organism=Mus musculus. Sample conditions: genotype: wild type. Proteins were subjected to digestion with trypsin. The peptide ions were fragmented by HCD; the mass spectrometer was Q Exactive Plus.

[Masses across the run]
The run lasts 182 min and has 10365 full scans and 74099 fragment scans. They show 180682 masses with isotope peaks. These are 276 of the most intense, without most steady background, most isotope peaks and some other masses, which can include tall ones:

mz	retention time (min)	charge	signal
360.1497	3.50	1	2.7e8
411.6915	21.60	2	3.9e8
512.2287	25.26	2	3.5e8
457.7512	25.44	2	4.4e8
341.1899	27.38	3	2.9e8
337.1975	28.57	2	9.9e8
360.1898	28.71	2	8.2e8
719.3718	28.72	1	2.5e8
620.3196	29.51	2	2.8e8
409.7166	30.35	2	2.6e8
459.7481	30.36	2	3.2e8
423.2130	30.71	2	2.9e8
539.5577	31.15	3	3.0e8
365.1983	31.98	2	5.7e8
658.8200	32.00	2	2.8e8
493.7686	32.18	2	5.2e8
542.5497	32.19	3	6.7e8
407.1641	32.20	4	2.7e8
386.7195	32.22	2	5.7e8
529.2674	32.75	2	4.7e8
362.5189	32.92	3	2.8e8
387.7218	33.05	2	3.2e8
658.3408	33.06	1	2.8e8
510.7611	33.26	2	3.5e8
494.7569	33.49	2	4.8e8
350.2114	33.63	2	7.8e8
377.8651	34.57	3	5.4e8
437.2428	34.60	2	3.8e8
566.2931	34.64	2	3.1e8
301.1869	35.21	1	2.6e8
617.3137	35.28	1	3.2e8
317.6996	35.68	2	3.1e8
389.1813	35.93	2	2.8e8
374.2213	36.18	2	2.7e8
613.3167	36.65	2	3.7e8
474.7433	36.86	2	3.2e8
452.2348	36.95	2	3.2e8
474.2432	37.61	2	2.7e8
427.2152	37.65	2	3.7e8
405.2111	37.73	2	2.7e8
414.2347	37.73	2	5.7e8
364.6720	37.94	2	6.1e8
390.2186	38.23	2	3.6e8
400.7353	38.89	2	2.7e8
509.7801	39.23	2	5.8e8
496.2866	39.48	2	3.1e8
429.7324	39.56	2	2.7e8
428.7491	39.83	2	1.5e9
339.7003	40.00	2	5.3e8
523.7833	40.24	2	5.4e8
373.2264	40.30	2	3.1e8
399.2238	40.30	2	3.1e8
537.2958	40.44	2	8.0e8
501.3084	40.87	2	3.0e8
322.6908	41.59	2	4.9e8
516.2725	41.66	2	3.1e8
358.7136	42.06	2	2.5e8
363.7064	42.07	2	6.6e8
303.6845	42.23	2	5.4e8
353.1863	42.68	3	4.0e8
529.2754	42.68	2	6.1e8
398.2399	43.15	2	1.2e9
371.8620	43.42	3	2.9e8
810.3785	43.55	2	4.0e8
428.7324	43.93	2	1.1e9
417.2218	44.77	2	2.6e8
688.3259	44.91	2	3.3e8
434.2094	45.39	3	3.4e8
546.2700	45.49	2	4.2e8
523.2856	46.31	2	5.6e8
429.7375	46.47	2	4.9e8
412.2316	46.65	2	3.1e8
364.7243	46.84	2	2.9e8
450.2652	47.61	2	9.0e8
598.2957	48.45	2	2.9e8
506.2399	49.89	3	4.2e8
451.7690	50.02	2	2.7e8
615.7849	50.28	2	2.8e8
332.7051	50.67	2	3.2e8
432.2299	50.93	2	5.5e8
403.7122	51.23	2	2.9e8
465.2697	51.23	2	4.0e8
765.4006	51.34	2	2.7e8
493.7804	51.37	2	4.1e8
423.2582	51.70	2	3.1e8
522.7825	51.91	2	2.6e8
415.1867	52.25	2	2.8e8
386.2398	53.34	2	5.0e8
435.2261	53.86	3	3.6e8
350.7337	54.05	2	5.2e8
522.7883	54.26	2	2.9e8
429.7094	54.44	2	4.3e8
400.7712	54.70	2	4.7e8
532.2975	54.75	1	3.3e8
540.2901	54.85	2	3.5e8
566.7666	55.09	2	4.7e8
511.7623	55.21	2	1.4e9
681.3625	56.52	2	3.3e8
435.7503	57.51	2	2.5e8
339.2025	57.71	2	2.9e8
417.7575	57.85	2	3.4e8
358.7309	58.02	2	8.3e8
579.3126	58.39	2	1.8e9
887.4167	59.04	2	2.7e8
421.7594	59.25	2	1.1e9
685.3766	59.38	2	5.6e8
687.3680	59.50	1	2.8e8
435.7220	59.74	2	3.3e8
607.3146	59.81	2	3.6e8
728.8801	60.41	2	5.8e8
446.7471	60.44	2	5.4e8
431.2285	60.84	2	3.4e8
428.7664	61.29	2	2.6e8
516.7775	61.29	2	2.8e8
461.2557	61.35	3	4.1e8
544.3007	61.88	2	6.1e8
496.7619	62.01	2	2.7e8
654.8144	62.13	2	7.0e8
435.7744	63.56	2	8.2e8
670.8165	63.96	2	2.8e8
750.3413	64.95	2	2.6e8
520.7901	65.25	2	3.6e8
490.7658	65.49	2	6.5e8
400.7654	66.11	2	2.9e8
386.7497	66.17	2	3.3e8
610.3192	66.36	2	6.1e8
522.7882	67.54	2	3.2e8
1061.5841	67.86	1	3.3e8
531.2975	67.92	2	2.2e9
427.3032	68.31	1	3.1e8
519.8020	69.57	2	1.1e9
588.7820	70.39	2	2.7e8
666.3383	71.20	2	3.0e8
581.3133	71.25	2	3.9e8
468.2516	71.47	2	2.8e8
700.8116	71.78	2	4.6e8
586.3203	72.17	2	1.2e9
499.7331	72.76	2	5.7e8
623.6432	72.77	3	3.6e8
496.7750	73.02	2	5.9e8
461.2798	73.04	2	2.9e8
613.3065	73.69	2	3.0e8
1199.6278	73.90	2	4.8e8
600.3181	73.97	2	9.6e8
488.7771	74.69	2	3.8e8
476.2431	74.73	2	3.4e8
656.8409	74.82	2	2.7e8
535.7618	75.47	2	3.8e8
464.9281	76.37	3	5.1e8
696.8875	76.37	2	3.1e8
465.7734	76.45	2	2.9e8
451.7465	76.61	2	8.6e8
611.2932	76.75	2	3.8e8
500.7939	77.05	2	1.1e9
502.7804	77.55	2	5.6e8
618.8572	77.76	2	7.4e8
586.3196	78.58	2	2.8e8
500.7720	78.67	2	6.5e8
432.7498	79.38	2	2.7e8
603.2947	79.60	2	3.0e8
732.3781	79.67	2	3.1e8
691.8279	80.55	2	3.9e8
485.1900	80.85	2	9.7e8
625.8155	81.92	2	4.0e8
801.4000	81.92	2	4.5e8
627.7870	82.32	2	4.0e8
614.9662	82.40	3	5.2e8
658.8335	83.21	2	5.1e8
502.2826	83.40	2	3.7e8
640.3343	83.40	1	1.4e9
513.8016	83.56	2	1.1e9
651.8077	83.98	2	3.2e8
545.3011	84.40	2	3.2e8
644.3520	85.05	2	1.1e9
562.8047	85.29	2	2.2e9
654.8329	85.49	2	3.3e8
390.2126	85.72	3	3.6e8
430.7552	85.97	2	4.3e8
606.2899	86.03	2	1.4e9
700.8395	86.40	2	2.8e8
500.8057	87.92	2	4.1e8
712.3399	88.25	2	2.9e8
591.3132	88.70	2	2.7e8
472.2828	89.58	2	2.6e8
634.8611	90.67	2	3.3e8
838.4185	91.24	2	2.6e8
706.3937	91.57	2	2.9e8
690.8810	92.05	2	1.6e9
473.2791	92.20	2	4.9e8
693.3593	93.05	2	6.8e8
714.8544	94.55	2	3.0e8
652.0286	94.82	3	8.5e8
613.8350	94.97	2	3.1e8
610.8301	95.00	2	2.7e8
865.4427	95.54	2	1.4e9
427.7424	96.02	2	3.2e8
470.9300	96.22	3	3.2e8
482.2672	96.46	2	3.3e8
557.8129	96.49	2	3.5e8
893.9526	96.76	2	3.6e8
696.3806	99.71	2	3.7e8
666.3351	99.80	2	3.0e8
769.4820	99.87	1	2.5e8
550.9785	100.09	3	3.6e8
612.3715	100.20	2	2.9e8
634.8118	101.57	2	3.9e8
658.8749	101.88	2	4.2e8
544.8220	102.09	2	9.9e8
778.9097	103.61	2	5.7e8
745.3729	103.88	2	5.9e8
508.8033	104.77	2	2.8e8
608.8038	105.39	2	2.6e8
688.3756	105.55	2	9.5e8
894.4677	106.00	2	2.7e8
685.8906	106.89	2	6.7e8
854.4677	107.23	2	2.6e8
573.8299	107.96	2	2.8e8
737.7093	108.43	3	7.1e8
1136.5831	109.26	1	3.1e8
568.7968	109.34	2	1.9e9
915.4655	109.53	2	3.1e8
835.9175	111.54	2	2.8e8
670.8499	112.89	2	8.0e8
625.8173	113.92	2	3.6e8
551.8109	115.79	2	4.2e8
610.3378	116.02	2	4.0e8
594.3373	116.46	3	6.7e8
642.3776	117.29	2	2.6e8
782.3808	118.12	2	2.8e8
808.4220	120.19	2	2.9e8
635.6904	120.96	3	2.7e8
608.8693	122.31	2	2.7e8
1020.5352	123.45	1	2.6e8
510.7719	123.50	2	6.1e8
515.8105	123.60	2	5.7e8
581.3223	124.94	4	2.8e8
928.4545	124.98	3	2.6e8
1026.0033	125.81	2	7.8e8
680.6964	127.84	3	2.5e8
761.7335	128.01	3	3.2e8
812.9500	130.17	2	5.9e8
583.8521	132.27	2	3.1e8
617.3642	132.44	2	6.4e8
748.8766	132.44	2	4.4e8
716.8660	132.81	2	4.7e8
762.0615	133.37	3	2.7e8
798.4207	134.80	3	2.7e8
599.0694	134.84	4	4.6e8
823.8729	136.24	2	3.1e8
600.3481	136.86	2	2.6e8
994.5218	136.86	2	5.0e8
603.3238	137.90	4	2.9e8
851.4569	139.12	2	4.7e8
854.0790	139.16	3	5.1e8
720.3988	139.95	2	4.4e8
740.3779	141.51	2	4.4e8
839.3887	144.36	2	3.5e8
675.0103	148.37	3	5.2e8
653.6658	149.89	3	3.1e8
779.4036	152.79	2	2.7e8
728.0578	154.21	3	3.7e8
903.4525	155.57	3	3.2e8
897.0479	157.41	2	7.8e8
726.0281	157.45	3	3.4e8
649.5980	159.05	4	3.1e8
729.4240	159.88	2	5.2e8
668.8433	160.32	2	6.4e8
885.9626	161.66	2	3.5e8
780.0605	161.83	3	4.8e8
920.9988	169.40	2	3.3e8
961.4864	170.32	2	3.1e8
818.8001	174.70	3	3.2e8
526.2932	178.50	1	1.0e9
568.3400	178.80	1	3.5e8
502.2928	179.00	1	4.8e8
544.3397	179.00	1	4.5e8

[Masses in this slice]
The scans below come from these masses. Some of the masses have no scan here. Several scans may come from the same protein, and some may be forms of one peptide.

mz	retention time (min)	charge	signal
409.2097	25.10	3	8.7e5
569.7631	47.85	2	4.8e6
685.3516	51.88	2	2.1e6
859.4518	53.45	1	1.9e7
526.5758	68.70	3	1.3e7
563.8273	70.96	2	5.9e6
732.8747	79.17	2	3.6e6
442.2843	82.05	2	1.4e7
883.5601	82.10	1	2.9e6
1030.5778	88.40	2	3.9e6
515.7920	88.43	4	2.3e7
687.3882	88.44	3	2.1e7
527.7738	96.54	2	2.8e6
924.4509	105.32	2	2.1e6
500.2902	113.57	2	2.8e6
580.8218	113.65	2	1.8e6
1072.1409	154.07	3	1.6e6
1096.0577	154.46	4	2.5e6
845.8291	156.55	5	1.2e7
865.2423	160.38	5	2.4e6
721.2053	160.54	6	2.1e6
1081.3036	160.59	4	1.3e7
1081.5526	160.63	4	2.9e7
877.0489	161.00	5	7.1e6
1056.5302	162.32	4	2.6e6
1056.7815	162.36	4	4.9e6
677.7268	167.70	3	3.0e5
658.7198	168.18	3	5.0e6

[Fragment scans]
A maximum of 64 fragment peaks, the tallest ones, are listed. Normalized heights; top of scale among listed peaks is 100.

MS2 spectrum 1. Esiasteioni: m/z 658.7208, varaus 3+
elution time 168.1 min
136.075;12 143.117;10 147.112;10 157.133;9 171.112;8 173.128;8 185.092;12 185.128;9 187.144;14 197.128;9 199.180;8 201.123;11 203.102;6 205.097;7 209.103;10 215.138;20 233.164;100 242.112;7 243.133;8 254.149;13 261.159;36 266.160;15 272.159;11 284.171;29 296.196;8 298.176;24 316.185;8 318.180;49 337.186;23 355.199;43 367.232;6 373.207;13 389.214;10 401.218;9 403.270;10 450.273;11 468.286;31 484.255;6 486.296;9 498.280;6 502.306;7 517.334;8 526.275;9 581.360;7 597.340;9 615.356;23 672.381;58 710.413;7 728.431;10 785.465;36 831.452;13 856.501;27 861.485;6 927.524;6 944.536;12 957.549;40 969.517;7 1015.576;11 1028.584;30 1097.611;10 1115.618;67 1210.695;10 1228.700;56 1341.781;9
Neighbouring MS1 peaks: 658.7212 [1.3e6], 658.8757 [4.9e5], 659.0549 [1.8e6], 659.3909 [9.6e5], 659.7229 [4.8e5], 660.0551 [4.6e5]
Putative IDs:
#1 LFGLTTILSATALGFLAHK (confidence 0.99)
Source protein: Amine oxidase [flavin-containing] B (Maob, Q8BW75)
Explained peaks: 143.117 is int. GL-CO; 147.112 is y1; 157.133 is int. AL-CO; 171.112 is int. GL; 173.128 is int. LS-CO; 185.092 is int. TT-H2O; 185.128 is int. AL; 187.144 is int. LT-CO; 197.128 is int. LT-H2O; 201.123 is int. LS; 203.102 is int. TT; 205.097 is int. FG; 209.103 is int. AH; 215.138 is int. LT; 233.164 is a2; 254.149 is int. GLT-H2O; 261.159 is b2; 266.160 is y2-H2O; 272.159 is int. GLT; 284.171 is y2; 298.176 is int. LTT-H2O; 316.185 is int. LTT; 318.180 is b3; 615.356 is y5; 672.381 is y6; 728.431 is b7-H2O; 785.465 is y7; 856.501 is y8; 957.549 is y9; 1028.584 is y10; 1097.611 is y11-H2O; 1115.618 is y11; 1210.695 is y12-H2O; 1228.700 is y12; 1341.781 is y13
Probable second peptide in the scan: TSIAIDTIINQK/2 at m/z 658.88, with 373.207 is b4; 389.214 is y3; 831.452 is y7; 944.536 is y8; 1015.576 is y9

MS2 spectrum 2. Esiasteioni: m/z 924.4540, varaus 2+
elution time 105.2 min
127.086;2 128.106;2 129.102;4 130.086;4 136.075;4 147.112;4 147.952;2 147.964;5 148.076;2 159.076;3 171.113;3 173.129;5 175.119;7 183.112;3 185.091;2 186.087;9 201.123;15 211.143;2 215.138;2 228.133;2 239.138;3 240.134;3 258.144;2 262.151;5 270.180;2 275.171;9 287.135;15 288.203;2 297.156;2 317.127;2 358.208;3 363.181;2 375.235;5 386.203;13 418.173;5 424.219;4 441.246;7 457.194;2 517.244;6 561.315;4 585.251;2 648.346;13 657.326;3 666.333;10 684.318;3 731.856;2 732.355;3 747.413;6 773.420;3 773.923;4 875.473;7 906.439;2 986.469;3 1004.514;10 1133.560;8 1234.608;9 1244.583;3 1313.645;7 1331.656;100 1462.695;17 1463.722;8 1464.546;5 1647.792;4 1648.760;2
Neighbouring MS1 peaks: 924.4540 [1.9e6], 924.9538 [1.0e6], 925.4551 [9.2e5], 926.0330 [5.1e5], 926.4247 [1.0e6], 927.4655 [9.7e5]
Putative IDs:
#1 VTGQMPTEEQVSWLSR (confidence 0.99)
Source protein: Citrate synthase, mitochondrial (Cs, Q9CZU6)
Explained peaks: 159.076 is int. TG; 173.129 is a2; 175.119 is y1; 183.112 is b2-H2O; 186.087 is int. GQ; 201.123 is b2; 228.133 is int. QV; 240.134 is b3-H2O; 258.144 is b3; 262.151 is y2; 287.135 is int. TGQ; 317.127 is int. GQM; 358.208 is y3-NH3; 375.235 is y3; 386.203 is b4; 418.173 is int. TGQM; 457.194 is int. PTEE; 517.244 is b5; 561.315 is y4; 585.251 is int. PTEEQ; 648.346 is y5; 657.326 is y11-H2O²⁺; 666.333 is y11²⁺; 684.318 is int. PTEEQV; 731.856 is y12²⁺; 732.355 is y12²⁺ 13C; 747.413 is y6; 875.473 is y7; 1004.514 is y8; 1133.560 is y9; 1234.608 is y10; 1313.645 is y11-H2O; 1331.656 is y11; 1462.695 is y12; 1647.792 is y14

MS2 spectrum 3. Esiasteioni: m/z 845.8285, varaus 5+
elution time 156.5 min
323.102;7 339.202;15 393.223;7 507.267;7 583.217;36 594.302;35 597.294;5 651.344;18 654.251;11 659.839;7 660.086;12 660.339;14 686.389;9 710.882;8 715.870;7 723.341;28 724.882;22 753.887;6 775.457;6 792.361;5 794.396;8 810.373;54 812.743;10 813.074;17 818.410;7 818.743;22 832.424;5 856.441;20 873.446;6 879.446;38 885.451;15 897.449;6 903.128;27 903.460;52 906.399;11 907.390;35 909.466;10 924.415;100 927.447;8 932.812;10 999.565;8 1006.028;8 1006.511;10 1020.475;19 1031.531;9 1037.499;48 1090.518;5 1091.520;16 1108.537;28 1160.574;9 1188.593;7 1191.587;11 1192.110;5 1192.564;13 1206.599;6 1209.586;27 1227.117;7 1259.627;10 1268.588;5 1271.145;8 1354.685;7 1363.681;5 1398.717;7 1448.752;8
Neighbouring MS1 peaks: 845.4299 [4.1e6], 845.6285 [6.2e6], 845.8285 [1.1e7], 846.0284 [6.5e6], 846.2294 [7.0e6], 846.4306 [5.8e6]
Putative IDs: not identified

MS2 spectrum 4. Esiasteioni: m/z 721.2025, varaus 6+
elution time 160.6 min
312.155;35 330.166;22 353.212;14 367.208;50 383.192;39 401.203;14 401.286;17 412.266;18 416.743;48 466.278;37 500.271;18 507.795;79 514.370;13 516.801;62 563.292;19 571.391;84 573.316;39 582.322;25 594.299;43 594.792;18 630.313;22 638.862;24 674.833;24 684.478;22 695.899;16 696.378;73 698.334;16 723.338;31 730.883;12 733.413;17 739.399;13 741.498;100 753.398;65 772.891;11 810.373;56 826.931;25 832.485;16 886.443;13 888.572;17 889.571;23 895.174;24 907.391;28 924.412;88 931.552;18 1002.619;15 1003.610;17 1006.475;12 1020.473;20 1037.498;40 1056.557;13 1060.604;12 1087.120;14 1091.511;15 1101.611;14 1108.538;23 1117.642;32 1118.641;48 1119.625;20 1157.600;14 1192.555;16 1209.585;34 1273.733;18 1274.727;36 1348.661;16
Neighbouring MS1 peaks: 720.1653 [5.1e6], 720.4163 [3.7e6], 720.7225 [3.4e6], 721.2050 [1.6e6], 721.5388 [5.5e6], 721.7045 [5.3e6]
Putative IDs:
#1 RAALPSHVVTMLDNFPTNLHPMSQLSAAITALNSESNFAR (confidence 0.90)
Source protein: Citrate synthase, mitochondrial (Cs, Q9CZU6)
Explained peaks: 367.208 is b7²⁺; 412.266 is b4; 416.743 is b8²⁺; 466.278 is b9²⁺; 507.795 is b10-H2O²⁺; 516.801 is b10²⁺; 563.292 is int. PTNLH; 573.316 is b11-H2O²⁺; 582.322 is b11²⁺; 594.299 is y5; 638.862 is b12²⁺; 696.378 is b13²⁺; 723.338 is y6; 733.413 is b7; 753.398 is b14²⁺; 810.373 is y7; 826.931 is b15²⁺; 832.485 is b8; 907.391 is y8-NH3; 924.412 is y8; 931.552 is b9; 1020.473 is y9-NH3; 1037.498 is y9; 1091.511 is y10-NH3; 1108.538 is y10; 1192.555 is y11-NH3; 1209.585 is y11

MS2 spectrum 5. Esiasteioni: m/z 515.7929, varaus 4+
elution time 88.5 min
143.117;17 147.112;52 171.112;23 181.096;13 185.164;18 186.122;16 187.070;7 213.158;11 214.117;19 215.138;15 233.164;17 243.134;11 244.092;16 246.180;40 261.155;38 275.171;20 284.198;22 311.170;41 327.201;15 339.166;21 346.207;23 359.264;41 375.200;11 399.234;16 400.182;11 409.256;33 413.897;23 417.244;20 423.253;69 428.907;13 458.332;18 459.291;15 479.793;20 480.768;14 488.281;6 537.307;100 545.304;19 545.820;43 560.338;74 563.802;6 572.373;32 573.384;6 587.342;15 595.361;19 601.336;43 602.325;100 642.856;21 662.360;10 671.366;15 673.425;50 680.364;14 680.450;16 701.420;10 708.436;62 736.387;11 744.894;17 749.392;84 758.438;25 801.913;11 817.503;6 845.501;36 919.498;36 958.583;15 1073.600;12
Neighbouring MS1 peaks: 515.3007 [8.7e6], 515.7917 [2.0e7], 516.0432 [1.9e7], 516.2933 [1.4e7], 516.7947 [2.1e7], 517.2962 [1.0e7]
Putative IDs:
#1 LERPVIHIDQTGENVIVK (confidence 0.99)
Source protein: Amine oxidase [flavin-containing] B (Maob, Q8BW75)
Explained peaks: 147.112 is y1; 185.164 is int. VI-CO; 186.122 is int. NV-CO; 213.158 is int. VI; 214.117 is int. NV; 215.138 is a2; 243.134 is b2; 246.180 is y2; 327.201 is int. NVI; 346.207 is b6-NH3²⁺; 359.264 is y3; 399.234 is b3; 400.182 is int. GENV; 423.253 is b7²⁺; 458.332 is y4; 479.793 is b8²⁺; 537.307 is b9²⁺; 572.373 is y5; 595.361 is b5; 601.336 is b10²⁺; 642.856 is b11-H2O²⁺; 671.366 is b12-H2O²⁺; 680.364 is b12²⁺; 701.420 is y6; 708.436 is b6; 736.387 is b13-NH3²⁺; 744.894 is b13²⁺; 758.438 is y7; 801.913 is b14²⁺; 817.503 is a7; 845.501 is b7; 958.583 is b8; 1073.600 is b9
Probable second peptide in the scan: EGGLLTLAGAK/2 at m/z 515.30, with 187.070 is b2; 244.092 is b3; 275.171 is y3; 459.291 is y5; 560.338 is y6; 673.425 is y7

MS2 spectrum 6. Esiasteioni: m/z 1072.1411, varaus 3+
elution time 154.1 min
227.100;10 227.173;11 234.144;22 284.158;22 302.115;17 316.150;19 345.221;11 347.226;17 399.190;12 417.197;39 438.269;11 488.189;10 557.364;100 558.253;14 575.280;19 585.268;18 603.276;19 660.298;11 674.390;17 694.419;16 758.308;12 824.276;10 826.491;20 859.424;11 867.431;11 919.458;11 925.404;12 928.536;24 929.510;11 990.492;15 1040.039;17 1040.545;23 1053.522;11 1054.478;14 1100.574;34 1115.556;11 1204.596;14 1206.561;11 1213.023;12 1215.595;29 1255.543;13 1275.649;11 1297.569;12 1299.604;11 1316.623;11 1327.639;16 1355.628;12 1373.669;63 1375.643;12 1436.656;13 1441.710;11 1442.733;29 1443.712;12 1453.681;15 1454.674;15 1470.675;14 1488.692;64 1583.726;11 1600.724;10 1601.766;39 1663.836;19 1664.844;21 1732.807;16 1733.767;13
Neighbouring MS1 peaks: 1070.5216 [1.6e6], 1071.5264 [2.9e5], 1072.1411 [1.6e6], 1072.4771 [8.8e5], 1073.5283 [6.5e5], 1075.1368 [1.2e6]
Putative IDs:
#1 TSLDWWTTDTC[Carbamidomethyl]NMIN[Deamidated]GTDGDSFHPLISK with an M+1 precursor (confidence 0.90)
Source protein: Lysosome membrane protein 2 (Scarb2, O35114)
Explained peaks: 227.173 is int. LI; 234.144 is y2; 284.158 is b3-H2O; 302.115 is int. DW; 316.150 is int. SLD; 347.226 is y3; 399.190 is b4-H2O; 417.197 is b4; 488.189 is int. DWW; 557.364 is y5; 575.280 is a5; 585.268 is b5-H2O; 603.276 is b5; 694.419 is y6; 928.536 is y8; 1054.478 is y19²⁺; 1100.574 is y10; 1213.023 is y22²⁺; 1215.595 is y11; 1297.569 is y23-NH3²⁺; 1299.604 is y12-NH3; 1316.623 is y12; 1373.669 is y13; 1470.675 is y14-H2O; 1488.692 is y14; 1601.766 is y15; 1732.807 is y16

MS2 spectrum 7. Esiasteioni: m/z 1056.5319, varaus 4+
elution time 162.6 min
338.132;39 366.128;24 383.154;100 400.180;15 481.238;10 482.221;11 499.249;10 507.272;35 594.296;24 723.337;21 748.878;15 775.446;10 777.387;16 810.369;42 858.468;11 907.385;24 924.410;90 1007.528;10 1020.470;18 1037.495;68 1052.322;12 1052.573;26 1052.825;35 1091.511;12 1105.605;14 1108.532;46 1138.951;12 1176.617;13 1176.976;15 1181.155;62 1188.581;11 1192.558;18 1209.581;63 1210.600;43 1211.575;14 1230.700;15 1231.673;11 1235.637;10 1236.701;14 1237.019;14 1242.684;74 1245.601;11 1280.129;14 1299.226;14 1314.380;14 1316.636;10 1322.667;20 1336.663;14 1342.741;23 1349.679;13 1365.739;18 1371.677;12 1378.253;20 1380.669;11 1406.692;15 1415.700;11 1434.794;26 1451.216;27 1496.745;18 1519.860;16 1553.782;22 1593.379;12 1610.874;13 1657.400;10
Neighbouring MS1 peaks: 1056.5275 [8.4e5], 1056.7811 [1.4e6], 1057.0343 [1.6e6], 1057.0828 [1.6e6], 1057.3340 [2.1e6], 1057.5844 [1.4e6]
Putative IDs:
#1 AALPSHVVTMLDNFPTNLH[Carbamidomethyl]PMSQLSAAITALNSESNFAR (confidence 0.30)
Source protein: Citrate synthase, mitochondrial (Cs, Q9CZU6), if the peptide is right
Explained peaks: 594.296 is y5; 723.337 is y6; 748.878 is b14²⁺; 775.446 is b8; 810.369 is y7; 907.385 is y8-NH3; 924.410 is y8; 1007.528 is b10; 1020.470 is y9-NH3; 1037.495 is y9; 1091.511 is y10-NH3; 1108.532 is y10; 1192.558 is y11-NH3; 1209.581 is y11; 1210.600 is b34³⁺; 1235.637 is b12; 1280.129 is b23²⁺; 1322.667 is y12; 1336.663 is b24²⁺; 1349.679 is b13; 1406.692 is b26-H2O²⁺; 1415.700 is b26²⁺; 1451.216 is b27²⁺; 1496.745 is b14

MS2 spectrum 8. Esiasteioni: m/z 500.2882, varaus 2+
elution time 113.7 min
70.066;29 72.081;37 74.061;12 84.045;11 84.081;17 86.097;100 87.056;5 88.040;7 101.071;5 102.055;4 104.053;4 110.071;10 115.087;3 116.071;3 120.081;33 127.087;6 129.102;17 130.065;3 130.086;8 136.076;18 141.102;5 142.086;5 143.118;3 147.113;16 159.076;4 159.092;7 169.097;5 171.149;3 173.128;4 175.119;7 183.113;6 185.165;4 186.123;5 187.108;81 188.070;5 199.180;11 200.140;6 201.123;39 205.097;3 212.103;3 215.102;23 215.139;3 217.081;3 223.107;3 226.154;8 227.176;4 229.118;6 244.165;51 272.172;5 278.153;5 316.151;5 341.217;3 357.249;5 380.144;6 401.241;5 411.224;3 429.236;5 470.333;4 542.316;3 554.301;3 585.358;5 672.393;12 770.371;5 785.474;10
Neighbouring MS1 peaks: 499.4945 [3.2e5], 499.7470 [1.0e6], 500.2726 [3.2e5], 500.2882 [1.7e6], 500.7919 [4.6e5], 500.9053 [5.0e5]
Putative IDs:
#1 DVLSN[Deamidated]LIPK (confidence 0.99)
Source protein: Citrate synthase, mitochondrial (Cs, Q9CZU6)
Explained peaks: 70.066 is P immonium; 72.081 is V immonium; 84.081 is K-NH3 immonium; 86.097 is L/I immonium; 88.040 is a1; 129.102 is y1-H2O; 130.086 is y1-NH3; 147.113 is y1; 173.128 is int. LS-CO; 183.113 is int. LS-H2O; 187.108 is a2; 199.180 is int. LI-CO; 201.123 is int. LS; 215.102 is b2; 226.154 is y2-H2O; 227.176 is int. LI; 229.118 is int. N[Deamidated]L; 244.165 is y2; 316.151 is int. LSN[Deamidated]; 357.249 is y3; 429.236 is int. LSN[Deamidated]L; 470.333 is y4; 585.358 is y5; 672.393 is y6; 785.474 is y7

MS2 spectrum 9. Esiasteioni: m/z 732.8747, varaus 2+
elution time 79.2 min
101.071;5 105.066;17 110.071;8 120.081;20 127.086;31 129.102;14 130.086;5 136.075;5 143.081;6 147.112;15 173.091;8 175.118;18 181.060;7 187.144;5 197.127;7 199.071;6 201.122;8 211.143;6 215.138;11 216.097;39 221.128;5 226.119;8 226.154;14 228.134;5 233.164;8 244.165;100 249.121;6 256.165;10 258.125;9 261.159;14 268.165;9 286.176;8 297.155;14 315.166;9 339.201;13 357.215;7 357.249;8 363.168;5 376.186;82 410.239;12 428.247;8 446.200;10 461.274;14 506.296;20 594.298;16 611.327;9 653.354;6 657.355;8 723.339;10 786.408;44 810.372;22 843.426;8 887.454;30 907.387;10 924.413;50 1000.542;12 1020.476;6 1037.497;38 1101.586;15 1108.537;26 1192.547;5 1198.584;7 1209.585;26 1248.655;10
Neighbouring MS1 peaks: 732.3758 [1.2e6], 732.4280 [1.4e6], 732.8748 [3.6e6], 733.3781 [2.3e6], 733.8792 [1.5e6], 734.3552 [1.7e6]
Relative to scan 4, the neutral mass is about 2857.44 Da lighter. Recurring here: that scan's y5, y6, y7, y8, y9, y10 and y11.
Putative IDs:
#1 AAITALNSESNFAR (confidence 0.99)
Source protein: Citrate synthase, mitochondrial (Cs, Q9CZU6)
Explained peaks: 120.081 is F immonium; 143.081 is b2; 175.118 is y1; 256.165 is b3; 268.165 is int. AIT-H2O; 286.176 is int. AIT; 297.155 is int. LNS-H2O; 315.166 is int. LNS; 339.201 is b4-H2O; 357.215 is b4; 410.239 is b5-H2O; 428.247 is b5; 594.298 is y5; 723.339 is y6; 810.372 is y7; 907.387 is y8-NH3; 924.413 is y8; 1020.476 is y9-NH3; 1037.497 is y9; 1108.537 is y10; 1192.547 is y11-NH3; 1209.585 is y11

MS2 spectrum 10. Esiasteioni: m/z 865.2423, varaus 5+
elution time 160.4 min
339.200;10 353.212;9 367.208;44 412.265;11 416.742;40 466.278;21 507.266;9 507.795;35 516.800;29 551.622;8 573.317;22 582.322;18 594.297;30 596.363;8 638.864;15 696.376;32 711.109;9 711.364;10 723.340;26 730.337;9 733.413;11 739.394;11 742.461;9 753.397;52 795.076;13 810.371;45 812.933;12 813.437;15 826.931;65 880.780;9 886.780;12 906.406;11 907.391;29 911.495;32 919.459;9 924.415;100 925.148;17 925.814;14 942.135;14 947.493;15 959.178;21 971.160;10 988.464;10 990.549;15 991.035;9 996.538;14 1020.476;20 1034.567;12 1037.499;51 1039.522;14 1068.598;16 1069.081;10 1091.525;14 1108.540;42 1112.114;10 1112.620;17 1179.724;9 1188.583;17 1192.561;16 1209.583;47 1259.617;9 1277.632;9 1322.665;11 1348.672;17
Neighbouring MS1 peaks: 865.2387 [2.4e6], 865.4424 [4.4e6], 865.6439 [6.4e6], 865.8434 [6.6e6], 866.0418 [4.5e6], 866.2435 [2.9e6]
Same neutral mass as scan 4, at another charge and at about the same time. Recurring here: that scan's b15²⁺, y5, y6, y7, y8, y9, y10 and y11.
Putative IDs:
#1 RAALPSHVVTMLDNFPTNLHPMSQLSAAITALNSESNFAR (confidence 0.99)
Source protein: Citrate synthase, mitochondrial (Cs, Q9CZU6)
Explained peaks: 367.208 is b7²⁺; 412.265 is b4; 416.742 is b8²⁺; 466.278 is b9²⁺; 507.266 is y4; 507.795 is b10-H2O²⁺; 516.800 is b10²⁺; 551.622 is b15³⁺; 573.317 is b11-H2O²⁺; 582.322 is b11²⁺; 594.297 is y5; 638.864 is b12²⁺; 696.376 is b13²⁺; 723.340 is y6; 733.413 is b7; 753.397 is b14²⁺; 810.371 is y7; 826.931 is b15²⁺; 886.780 is b24³⁺; 906.406 is y8-H2O; 907.391 is y8-NH3; 924.415 is y8; 1020.476 is y9-NH3; 1037.499 is y9; 1108.540 is y10; 1192.561 is y11-NH3; 1209.583 is y11; 1322.665 is y12

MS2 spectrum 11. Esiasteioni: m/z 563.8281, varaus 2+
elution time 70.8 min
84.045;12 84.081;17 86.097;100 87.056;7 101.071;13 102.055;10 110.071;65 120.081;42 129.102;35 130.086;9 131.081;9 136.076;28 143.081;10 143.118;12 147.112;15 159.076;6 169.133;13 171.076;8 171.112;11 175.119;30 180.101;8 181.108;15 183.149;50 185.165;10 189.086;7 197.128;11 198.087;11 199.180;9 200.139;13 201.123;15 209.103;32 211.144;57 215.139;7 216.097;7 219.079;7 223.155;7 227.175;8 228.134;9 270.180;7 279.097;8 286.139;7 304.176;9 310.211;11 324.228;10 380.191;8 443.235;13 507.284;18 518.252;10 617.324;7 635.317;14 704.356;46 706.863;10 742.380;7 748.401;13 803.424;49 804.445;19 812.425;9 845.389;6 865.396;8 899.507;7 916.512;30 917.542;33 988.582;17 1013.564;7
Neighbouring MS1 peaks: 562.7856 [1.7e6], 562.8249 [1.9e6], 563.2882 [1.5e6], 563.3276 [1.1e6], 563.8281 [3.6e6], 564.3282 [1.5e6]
Putative IDs:
#1 LPLVSVNQEK (confidence 0.99)
Source protein: Calcium-activated potassium channel subunit alpha-1 (Kcnma1, Q08460)
Explained peaks: 84.045 is E-H2O immonium; 84.081 is K-NH3 immonium; 86.097 is L/I immonium; 87.056 is N immonium; 101.071 is Q immonium; 102.055 is E immonium; 129.102 is y1-H2O; 130.086 is y1-NH3; 147.112 is y1; 183.149 is a2; 211.144 is b2; 310.211 is int. PLV; 324.228 is b3; 507.284 is y9²⁺; 518.252 is y4; 617.324 is y5; 704.356 is y6; 803.424 is y7; 916.512 is y8; 1013.564 is y9

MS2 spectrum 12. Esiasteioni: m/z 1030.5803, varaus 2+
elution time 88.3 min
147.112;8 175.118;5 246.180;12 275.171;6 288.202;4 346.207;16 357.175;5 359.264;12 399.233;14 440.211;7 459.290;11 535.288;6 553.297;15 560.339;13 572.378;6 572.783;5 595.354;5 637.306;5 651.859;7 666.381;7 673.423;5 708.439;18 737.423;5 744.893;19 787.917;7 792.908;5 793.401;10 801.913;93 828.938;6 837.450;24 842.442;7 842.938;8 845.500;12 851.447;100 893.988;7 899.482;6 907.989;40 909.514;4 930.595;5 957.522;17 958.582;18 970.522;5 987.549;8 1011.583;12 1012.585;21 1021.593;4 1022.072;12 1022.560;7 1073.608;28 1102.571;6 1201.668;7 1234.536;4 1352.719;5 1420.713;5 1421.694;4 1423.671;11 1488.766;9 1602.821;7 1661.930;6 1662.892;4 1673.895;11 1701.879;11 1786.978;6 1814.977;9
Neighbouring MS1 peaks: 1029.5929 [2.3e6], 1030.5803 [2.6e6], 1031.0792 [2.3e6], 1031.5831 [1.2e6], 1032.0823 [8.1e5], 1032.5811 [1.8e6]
The same neutral mass as scan 5, in a different charge state and at about the same time. The peaks in common include scan 5's b8, b9, b13²⁺, b14²⁺, y1, y2, y3 and y5.
Putative IDs:
#1 LERPVIHIDQTGENVIVK (confidence 0.99)
Source protein: Amine oxidase [flavin-containing] B (Maob, Q8BW75)
Explained peaks: 147.112 is y1; 246.180 is y2; 357.175 is int. IDQ; 359.264 is y3; 399.233 is b3; 572.378 is y5; 595.354 is b5; 651.859 is b11²⁺; 708.439 is b6; 744.893 is b13²⁺; 792.908 is b14-H2O²⁺; 793.401 is b14-NH3²⁺; 801.913 is b14²⁺; 842.442 is b15-H2O²⁺; 842.938 is b15-NH3²⁺; 845.500 is b7; 851.447 is b15²⁺; 899.482 is b16-NH3²⁺; 907.989 is b16²⁺; 909.514 is y16²⁺; 957.522 is b17²⁺; 958.582 is b8; 970.522 is y9-NH3; 987.549 is y9; 1022.072 is parent-NH3²⁺; 1073.608 is b9; 1102.571 is y10; 1201.668 is b10; 1352.719 is y12; 1488.766 is b13; 1602.821 is b14; 1661.930 is y15; 1673.895 is a15; 1701.879 is b15; 1786.978 is a16; 1814.977 is b16

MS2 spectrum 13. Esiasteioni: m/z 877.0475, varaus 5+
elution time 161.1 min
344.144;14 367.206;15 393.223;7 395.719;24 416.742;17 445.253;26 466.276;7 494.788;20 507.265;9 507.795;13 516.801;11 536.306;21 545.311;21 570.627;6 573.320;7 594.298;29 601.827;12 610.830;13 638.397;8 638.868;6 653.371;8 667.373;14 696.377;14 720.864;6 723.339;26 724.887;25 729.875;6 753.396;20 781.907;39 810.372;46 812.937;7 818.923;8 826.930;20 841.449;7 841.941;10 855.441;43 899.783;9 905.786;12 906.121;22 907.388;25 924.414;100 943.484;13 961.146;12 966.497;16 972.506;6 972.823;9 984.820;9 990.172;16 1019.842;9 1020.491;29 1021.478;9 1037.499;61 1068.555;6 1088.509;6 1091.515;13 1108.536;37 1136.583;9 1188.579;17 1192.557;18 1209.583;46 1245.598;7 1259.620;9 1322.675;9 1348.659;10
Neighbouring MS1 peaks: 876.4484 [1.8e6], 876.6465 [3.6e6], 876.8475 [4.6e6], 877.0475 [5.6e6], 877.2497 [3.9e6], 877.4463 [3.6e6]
Putative IDs: unknown

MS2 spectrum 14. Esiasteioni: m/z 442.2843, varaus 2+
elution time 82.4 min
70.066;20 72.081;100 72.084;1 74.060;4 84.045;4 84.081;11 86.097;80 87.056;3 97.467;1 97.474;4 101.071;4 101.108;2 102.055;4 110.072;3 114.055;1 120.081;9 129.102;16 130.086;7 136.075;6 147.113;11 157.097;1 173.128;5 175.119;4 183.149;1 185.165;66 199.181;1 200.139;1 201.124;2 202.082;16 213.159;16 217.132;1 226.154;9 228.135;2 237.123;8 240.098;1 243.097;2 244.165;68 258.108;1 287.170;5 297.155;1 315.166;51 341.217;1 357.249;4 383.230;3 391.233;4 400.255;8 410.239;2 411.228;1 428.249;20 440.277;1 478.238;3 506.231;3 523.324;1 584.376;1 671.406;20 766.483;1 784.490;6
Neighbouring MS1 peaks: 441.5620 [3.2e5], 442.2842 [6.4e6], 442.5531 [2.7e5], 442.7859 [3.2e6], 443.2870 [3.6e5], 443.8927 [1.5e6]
Relative to scan 8, the neutral mass is about 116.01 Da lighter. Shared peaks include scan 8's y1, y2 and y3.
Putative IDs:
#1 VLSNLIPK (confidence 0.99)
Source protein: Citrate synthase, mitochondrial (Cs, Q9CZU6)
Explained peaks: 70.066 is P immonium; 72.081 is V immonium; 84.081 is K-NH3 immonium; 86.097 is L/I immonium; 87.056 is N immonium; 101.108 is K immonium; 129.102 is y1-H2O; 130.086 is y1-NH3; 147.113 is y1; 173.128 is int. LS-CO; 185.165 is a2; 200.139 is int. NL-CO; 201.124 is int. LS; 202.082 is int. SN; 213.159 is b2; 226.154 is y2-H2O; 228.135 is int. NL; 244.165 is y2; 297.155 is int. LSN-H2O; 315.166 is int. LSN; 341.217 is int. NLI; 357.249 is y3; 428.249 is int. LSNL; 584.376 is y5; 671.406 is y6; 766.483 is y7-H2O; 784.490 is y7

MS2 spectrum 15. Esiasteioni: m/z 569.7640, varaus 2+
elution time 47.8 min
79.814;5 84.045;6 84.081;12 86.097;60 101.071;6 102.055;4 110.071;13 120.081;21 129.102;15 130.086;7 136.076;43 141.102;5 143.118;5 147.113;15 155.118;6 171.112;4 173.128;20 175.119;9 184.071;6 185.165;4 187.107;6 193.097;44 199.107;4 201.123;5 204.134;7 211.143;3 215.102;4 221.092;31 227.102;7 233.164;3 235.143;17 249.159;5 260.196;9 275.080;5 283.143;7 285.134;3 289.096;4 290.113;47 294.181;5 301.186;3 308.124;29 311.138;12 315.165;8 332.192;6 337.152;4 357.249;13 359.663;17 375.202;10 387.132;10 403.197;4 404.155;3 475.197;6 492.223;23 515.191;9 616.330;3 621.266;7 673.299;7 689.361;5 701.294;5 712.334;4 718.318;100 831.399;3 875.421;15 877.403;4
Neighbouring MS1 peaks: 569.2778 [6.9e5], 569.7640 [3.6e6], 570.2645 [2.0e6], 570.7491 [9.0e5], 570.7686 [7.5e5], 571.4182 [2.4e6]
Putative IDs: unassigned

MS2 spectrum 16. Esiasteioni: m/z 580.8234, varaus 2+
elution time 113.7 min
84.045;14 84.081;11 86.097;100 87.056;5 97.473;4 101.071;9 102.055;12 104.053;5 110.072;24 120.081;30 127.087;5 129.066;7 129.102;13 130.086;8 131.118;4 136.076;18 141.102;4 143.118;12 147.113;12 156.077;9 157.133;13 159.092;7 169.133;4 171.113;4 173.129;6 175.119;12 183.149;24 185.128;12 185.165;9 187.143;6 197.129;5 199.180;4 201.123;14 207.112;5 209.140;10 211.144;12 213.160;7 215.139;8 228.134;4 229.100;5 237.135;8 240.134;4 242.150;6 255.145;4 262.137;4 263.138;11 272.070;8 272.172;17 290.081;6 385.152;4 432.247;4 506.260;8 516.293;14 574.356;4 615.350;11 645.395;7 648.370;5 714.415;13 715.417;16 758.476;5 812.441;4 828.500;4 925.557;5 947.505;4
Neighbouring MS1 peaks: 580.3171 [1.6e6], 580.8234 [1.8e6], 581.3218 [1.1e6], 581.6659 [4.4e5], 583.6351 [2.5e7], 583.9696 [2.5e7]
Putative IDs:
#1 EC[Carbamidomethyl]ILASLNIK (confidence 0.99)
Source protein: Calcium-activated potassium channel subunit alpha-1 (Kcnma1, Q08460)
Explained peaks: 84.045 is E-H2O immonium; 84.081 is K-NH3 immonium; 86.097 is L/I immonium; 87.056 is N immonium; 102.055 is a1; 129.102 is y1-H2O; 130.086 is y1-NH3; 147.113 is y1; 272.070 is b2-H2O; 290.081 is b2; 385.152 is b3-H2O; 574.356 is y5; 645.395 is y6; 758.476 is y7

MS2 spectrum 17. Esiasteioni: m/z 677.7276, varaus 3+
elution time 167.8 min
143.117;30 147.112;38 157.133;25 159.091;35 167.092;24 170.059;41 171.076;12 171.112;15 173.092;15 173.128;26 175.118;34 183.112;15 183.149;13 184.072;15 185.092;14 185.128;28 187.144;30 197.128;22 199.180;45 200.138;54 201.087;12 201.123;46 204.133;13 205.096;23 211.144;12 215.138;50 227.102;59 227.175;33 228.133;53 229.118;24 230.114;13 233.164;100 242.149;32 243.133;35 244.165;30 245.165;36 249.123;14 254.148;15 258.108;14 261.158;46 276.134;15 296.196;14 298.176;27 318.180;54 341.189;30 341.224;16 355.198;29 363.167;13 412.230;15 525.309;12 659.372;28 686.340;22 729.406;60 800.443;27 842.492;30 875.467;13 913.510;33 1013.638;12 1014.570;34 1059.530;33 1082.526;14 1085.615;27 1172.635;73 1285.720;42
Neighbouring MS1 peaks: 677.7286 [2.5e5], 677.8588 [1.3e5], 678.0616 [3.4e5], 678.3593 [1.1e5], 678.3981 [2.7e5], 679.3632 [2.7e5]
Against scan 1, this peptide measures about 57.02 Da heavier. Shared peaks include scan 1's b2, b3 and y1. Shifted by that mass: that scan's y2 to 341.189, y6 to 729.406, y7 to 842.492, y8 to 913.510, y9 to 1014.570.
Putative IDs:
#1 LFGLTTILSATALGFLAH[Carbamidomethyl]K (confidence 0.65)
#2 LFGLTTILSATALGFLAHK[Carbamidomethyl] (confidence 0.05)
Source protein: Amine oxidase [flavin-containing] B (Maob, Q8BW75), if the peptide is right
Explained peaks, assuming the first: 147.112 is y1; 233.164 is a2; 242.149 is int. ALG; 261.158 is b2; 318.180 is b3; 341.189 is y2; 412.230 is y3; 525.309 is y4; 729.406 is y6; 842.492 is y7; 913.510 is y8; 1014.570 is y9; 1085.615 is y10; 1172.635 is y11; 1285.720 is y12

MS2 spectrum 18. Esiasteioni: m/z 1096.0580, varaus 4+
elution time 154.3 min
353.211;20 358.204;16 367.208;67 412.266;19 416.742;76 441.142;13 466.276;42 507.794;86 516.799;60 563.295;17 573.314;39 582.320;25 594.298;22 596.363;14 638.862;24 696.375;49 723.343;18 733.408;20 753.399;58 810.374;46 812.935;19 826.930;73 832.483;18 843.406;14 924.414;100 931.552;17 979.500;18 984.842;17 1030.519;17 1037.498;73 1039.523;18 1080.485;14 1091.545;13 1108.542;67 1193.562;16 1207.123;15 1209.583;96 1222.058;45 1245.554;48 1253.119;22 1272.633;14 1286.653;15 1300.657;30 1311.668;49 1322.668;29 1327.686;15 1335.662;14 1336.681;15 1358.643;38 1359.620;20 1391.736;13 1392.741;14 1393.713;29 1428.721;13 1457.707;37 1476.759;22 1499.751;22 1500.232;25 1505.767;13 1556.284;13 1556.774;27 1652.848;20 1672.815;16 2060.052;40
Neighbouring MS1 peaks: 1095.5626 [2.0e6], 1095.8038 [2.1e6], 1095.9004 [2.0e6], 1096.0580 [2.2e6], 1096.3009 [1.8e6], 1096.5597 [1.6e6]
Putative IDs: no reliable match

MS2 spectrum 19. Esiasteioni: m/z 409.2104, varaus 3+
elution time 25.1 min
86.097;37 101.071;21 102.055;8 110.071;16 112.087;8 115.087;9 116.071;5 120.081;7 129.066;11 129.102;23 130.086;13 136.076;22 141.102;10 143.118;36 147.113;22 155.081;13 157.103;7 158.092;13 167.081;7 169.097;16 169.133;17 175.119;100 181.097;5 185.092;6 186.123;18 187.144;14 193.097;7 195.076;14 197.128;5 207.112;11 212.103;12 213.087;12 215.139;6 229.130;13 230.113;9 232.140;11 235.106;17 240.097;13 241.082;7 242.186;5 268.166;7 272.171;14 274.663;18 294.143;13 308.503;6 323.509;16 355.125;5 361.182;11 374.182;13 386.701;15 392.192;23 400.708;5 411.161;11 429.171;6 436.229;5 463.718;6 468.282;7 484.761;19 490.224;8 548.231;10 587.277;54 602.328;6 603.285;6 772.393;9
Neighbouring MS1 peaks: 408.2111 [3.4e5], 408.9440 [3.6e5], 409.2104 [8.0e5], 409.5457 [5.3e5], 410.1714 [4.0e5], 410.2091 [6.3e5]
Putative IDs:
#1 QEPVK[Carbamidomethyl]PEEGR (confidence 0.90)
Source protein: Transforming protein RhoA (Rhoa, Q9QUI0)
Explained peaks: 101.071 is a1; 102.055 is E immonium; 112.087 is R-NH3 immonium; 158.092 is y1-NH3; 175.119 is y1; 181.097 is y3²⁺; 230.113 is a2; 232.140 is y2; 240.097 is b2-H2O; 241.082 is b2-NH3; 294.143 is y5²⁺; 323.509 is y8³⁺; 361.182 is y3; 386.701 is y6²⁺; 484.761 is y8²⁺; 490.224 is y4; 587.277 is y5; 772.393 is y6

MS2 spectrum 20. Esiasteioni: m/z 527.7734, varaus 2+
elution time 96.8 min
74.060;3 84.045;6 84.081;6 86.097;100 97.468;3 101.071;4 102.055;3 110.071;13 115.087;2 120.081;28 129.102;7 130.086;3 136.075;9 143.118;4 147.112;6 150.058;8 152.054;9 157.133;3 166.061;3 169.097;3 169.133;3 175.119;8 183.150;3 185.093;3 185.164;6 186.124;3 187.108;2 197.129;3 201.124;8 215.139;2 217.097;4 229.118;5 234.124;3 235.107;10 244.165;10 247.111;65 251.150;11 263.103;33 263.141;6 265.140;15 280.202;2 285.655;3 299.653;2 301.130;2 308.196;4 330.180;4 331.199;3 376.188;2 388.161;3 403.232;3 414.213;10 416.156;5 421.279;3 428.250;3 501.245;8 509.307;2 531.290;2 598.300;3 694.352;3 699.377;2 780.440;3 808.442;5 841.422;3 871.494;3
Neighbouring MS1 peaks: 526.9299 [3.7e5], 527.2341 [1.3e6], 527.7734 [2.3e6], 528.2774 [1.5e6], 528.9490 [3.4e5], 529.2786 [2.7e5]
Putative IDs:
#1 IHYSPPLPM (confidence 0.98)
Source protein: Amine oxidase [flavin-containing] B (Maob, Q8BW75)
Explained peaks: 86.097 is L/I immonium; 110.071 is H immonium; 136.075 is Y immonium; 150.058 is y1; 185.093 is int. SP; 247.111 is y2; 251.150 is b2; 299.653 is b5²⁺; 301.130 is int. HY; 308.196 is int. PPL; 388.161 is int. HYS; 414.213 is b3; 501.245 is b4; 598.300 is b5; 780.440 is a7; 808.442 is b7

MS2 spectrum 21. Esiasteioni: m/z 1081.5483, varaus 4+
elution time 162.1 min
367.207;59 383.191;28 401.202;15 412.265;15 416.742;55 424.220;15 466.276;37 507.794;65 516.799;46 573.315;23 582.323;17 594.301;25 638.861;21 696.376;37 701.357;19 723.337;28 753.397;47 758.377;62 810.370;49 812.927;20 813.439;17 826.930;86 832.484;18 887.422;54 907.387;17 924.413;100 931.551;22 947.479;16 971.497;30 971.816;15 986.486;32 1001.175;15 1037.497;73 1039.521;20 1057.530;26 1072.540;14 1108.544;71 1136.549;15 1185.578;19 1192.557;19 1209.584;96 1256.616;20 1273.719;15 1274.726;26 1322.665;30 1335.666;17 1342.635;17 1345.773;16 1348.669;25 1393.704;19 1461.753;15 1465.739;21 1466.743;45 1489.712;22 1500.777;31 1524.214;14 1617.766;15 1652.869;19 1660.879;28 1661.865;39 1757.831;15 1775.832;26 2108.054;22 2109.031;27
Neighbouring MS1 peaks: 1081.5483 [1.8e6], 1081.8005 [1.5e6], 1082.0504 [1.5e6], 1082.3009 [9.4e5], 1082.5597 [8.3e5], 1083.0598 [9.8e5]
Putative IDs:
#1 RAALPSHVVTMLDNFPTNLHPMSQLSAAITALNSESNFAR with an M+1 precursor (confidence 0.50)
#2 RAALPSHVVTMLDNFPTN[Deamidated]LHPMSQLSAAITALNSESNFAR (confidence 0.20)
#3 RAALPSHVVTMLDNFPTNLHPMSQ[Deamidated]LSAAITALNSESNFAR (confidence 0.10)
Source protein: Citrate synthase, mitochondrial (Cs, Q9CZU6)
Explained peaks, assuming the first: 367.207 is b7²⁺; 412.265 is b4; 416.742 is b8²⁺; 466.276 is b9²⁺; 507.794 is b10-H2O²⁺; 516.799 is b10²⁺; 573.315 is b11-H2O²⁺; 582.323 is b11²⁺; 594.301 is y5; 638.861 is b12²⁺; 696.376 is b13²⁺; 723.337 is y6; 753.397 is b14²⁺; 810.370 is y7; 826.930 is b15²⁺; 832.484 is b8; 907.387 is y8-NH3; 924.413 is y8; 931.551 is b9; 1037.497 is y9; 1108.544 is y10; 1192.557 is y11-NH3; 1209.584 is y11; 1256.616 is b23-H2O²⁺; 1322.665 is y12; 1335.666 is y25²⁺; 1393.704 is y13; 1652.869 is b15; 2108.054 is y20

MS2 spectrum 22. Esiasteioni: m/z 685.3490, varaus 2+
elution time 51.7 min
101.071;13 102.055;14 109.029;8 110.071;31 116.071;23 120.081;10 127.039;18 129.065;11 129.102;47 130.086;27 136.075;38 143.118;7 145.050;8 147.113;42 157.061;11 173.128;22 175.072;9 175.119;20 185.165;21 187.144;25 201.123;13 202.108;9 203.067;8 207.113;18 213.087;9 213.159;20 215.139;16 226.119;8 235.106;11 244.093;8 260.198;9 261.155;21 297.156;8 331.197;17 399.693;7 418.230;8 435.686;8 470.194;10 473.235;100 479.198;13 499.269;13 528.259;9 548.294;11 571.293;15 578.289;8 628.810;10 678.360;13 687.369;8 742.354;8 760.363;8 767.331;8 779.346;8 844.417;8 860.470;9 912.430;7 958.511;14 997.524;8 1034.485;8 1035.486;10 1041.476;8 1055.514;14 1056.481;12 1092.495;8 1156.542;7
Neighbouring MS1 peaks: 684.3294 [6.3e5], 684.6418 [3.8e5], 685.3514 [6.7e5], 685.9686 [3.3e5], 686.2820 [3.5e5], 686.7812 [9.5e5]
Putative IDs:
#1 LDGSHQELETLK (confidence 0.99)
Source protein: Outer kinetochore KNL1 complex subunit ZWINT (Zwint, Q9CQU5)
Explained peaks: 101.071 is Q immonium; 102.055 is E immonium; 110.071 is H immonium; 129.102 is y1-H2O; 130.086 is y1-NH3; 147.113 is y1; 201.123 is a2; 260.198 is y2; 499.269 is y8²⁺; 571.293 is y10²⁺; 628.810 is y11²⁺; 767.331 is b7; 860.470 is y7; 997.524 is y8; 1092.495 is b10-H2O

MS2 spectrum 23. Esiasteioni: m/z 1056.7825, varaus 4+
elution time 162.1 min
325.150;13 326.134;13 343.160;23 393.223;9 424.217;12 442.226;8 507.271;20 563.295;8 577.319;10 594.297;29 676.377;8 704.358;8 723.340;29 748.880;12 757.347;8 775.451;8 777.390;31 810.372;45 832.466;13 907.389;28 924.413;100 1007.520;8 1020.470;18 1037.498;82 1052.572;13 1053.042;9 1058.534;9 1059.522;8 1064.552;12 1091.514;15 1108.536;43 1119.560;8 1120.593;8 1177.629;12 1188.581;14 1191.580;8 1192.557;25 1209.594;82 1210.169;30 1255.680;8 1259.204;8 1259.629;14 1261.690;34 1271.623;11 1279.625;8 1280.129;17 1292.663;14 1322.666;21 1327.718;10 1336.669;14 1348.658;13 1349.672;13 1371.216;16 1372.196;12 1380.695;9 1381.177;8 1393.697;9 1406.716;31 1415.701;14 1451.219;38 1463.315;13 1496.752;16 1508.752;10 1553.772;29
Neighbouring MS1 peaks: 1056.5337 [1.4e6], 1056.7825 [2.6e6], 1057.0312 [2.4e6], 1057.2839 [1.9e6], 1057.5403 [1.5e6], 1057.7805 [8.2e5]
Putative IDs: no reliable match

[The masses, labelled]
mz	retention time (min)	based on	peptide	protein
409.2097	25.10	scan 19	QEPVK[Carbamidomethyl]PEEGR	Rhoa
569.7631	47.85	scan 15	unknown	-
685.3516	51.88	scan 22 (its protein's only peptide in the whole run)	LDGSHQELETLK	Zwint (rests on one peptide)
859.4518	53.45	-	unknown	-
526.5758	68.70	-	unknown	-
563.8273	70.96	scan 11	LPLVSVNQEK	Kcnma1
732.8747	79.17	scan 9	AAITALNSESNFAR	Cs
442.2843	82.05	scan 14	VLSNLIPK	Cs
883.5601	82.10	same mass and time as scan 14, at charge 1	VLSNLIPK	Cs
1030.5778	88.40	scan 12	LERPVIHIDQTGENVIVK	Maob
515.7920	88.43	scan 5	LERPVIHIDQTGENVIVK	Maob
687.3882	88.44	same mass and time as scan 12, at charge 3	LERPVIHIDQTGENVIVK	Maob
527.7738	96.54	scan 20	IHYSPPLPM	Maob
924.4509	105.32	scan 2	VTGQMPTEEQVSWLSR	Cs
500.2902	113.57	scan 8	DVLSN[Deamidated]LIPK	Cs
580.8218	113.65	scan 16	EC[Carbamidomethyl]ILASLNIK	Kcnma1
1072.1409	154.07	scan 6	TSLDWWTTDTC[Carbamidomethyl]NMIN[Deamidated]GTDGDSFHPLISK with an M+1 precursor	Scarb2
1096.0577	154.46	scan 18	unknown	-
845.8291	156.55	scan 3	unknown	-
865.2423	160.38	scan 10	RAALPSHVVTMLDNFPTNLHPMSQLSAAITALNSESNFAR	Cs
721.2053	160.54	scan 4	RAALPSHVVTMLDNFPTNLHPMSQLSAAITALNSESNFAR	Cs
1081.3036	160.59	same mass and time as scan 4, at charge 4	RAALPSHVVTMLDNFPTNLHPMSQLSAAITALNSESNFAR	Cs
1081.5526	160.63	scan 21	RAALPSHVVTMLDNFPTNLHPMSQLSAAITALNSESNFAR with an M+1 precursor (modification uncertain)	Cs
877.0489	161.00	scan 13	unknown	-
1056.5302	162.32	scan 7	AALPSHVVTMLDNFPTNLH[Carbamidomethyl]PMSQLSAAITALNSESNFAR (only a guess)	Cs, if the peptide is right
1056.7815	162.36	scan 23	unknown	-
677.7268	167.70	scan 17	LFGLTTILSATALGFLAH[Carbamidomethyl]K (uncertain)	Maob, if the peptide is right
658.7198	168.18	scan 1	LFGLTTILSATALGFLAHK	Maob

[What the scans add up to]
- Scans 1, 5, 12 and 20: 3 peptides of Amine oxidase [flavin-containing] B (Maob, Q8BW75). These scans cover residues 231-248, 272-280 and 495-513 of its 520 residues. Scan 17 may belong here too.
- Scans 2, 4, 8, 9, 10, 14 and 21: 5 peptides of Citrate synthase, mitochondrial (Cs, Q9CZU6). These scans cover residues 35-43, 124-139 and 144-183 of its 464 residues. Scan 7 may belong here too.
- Scans 11 and 16: 2 peptides of Calcium-activated potassium channel subunit alpha-1 (Kcnma1, Q08460). These scans cover residues 888-897 and 957-966 of its 1209 residues.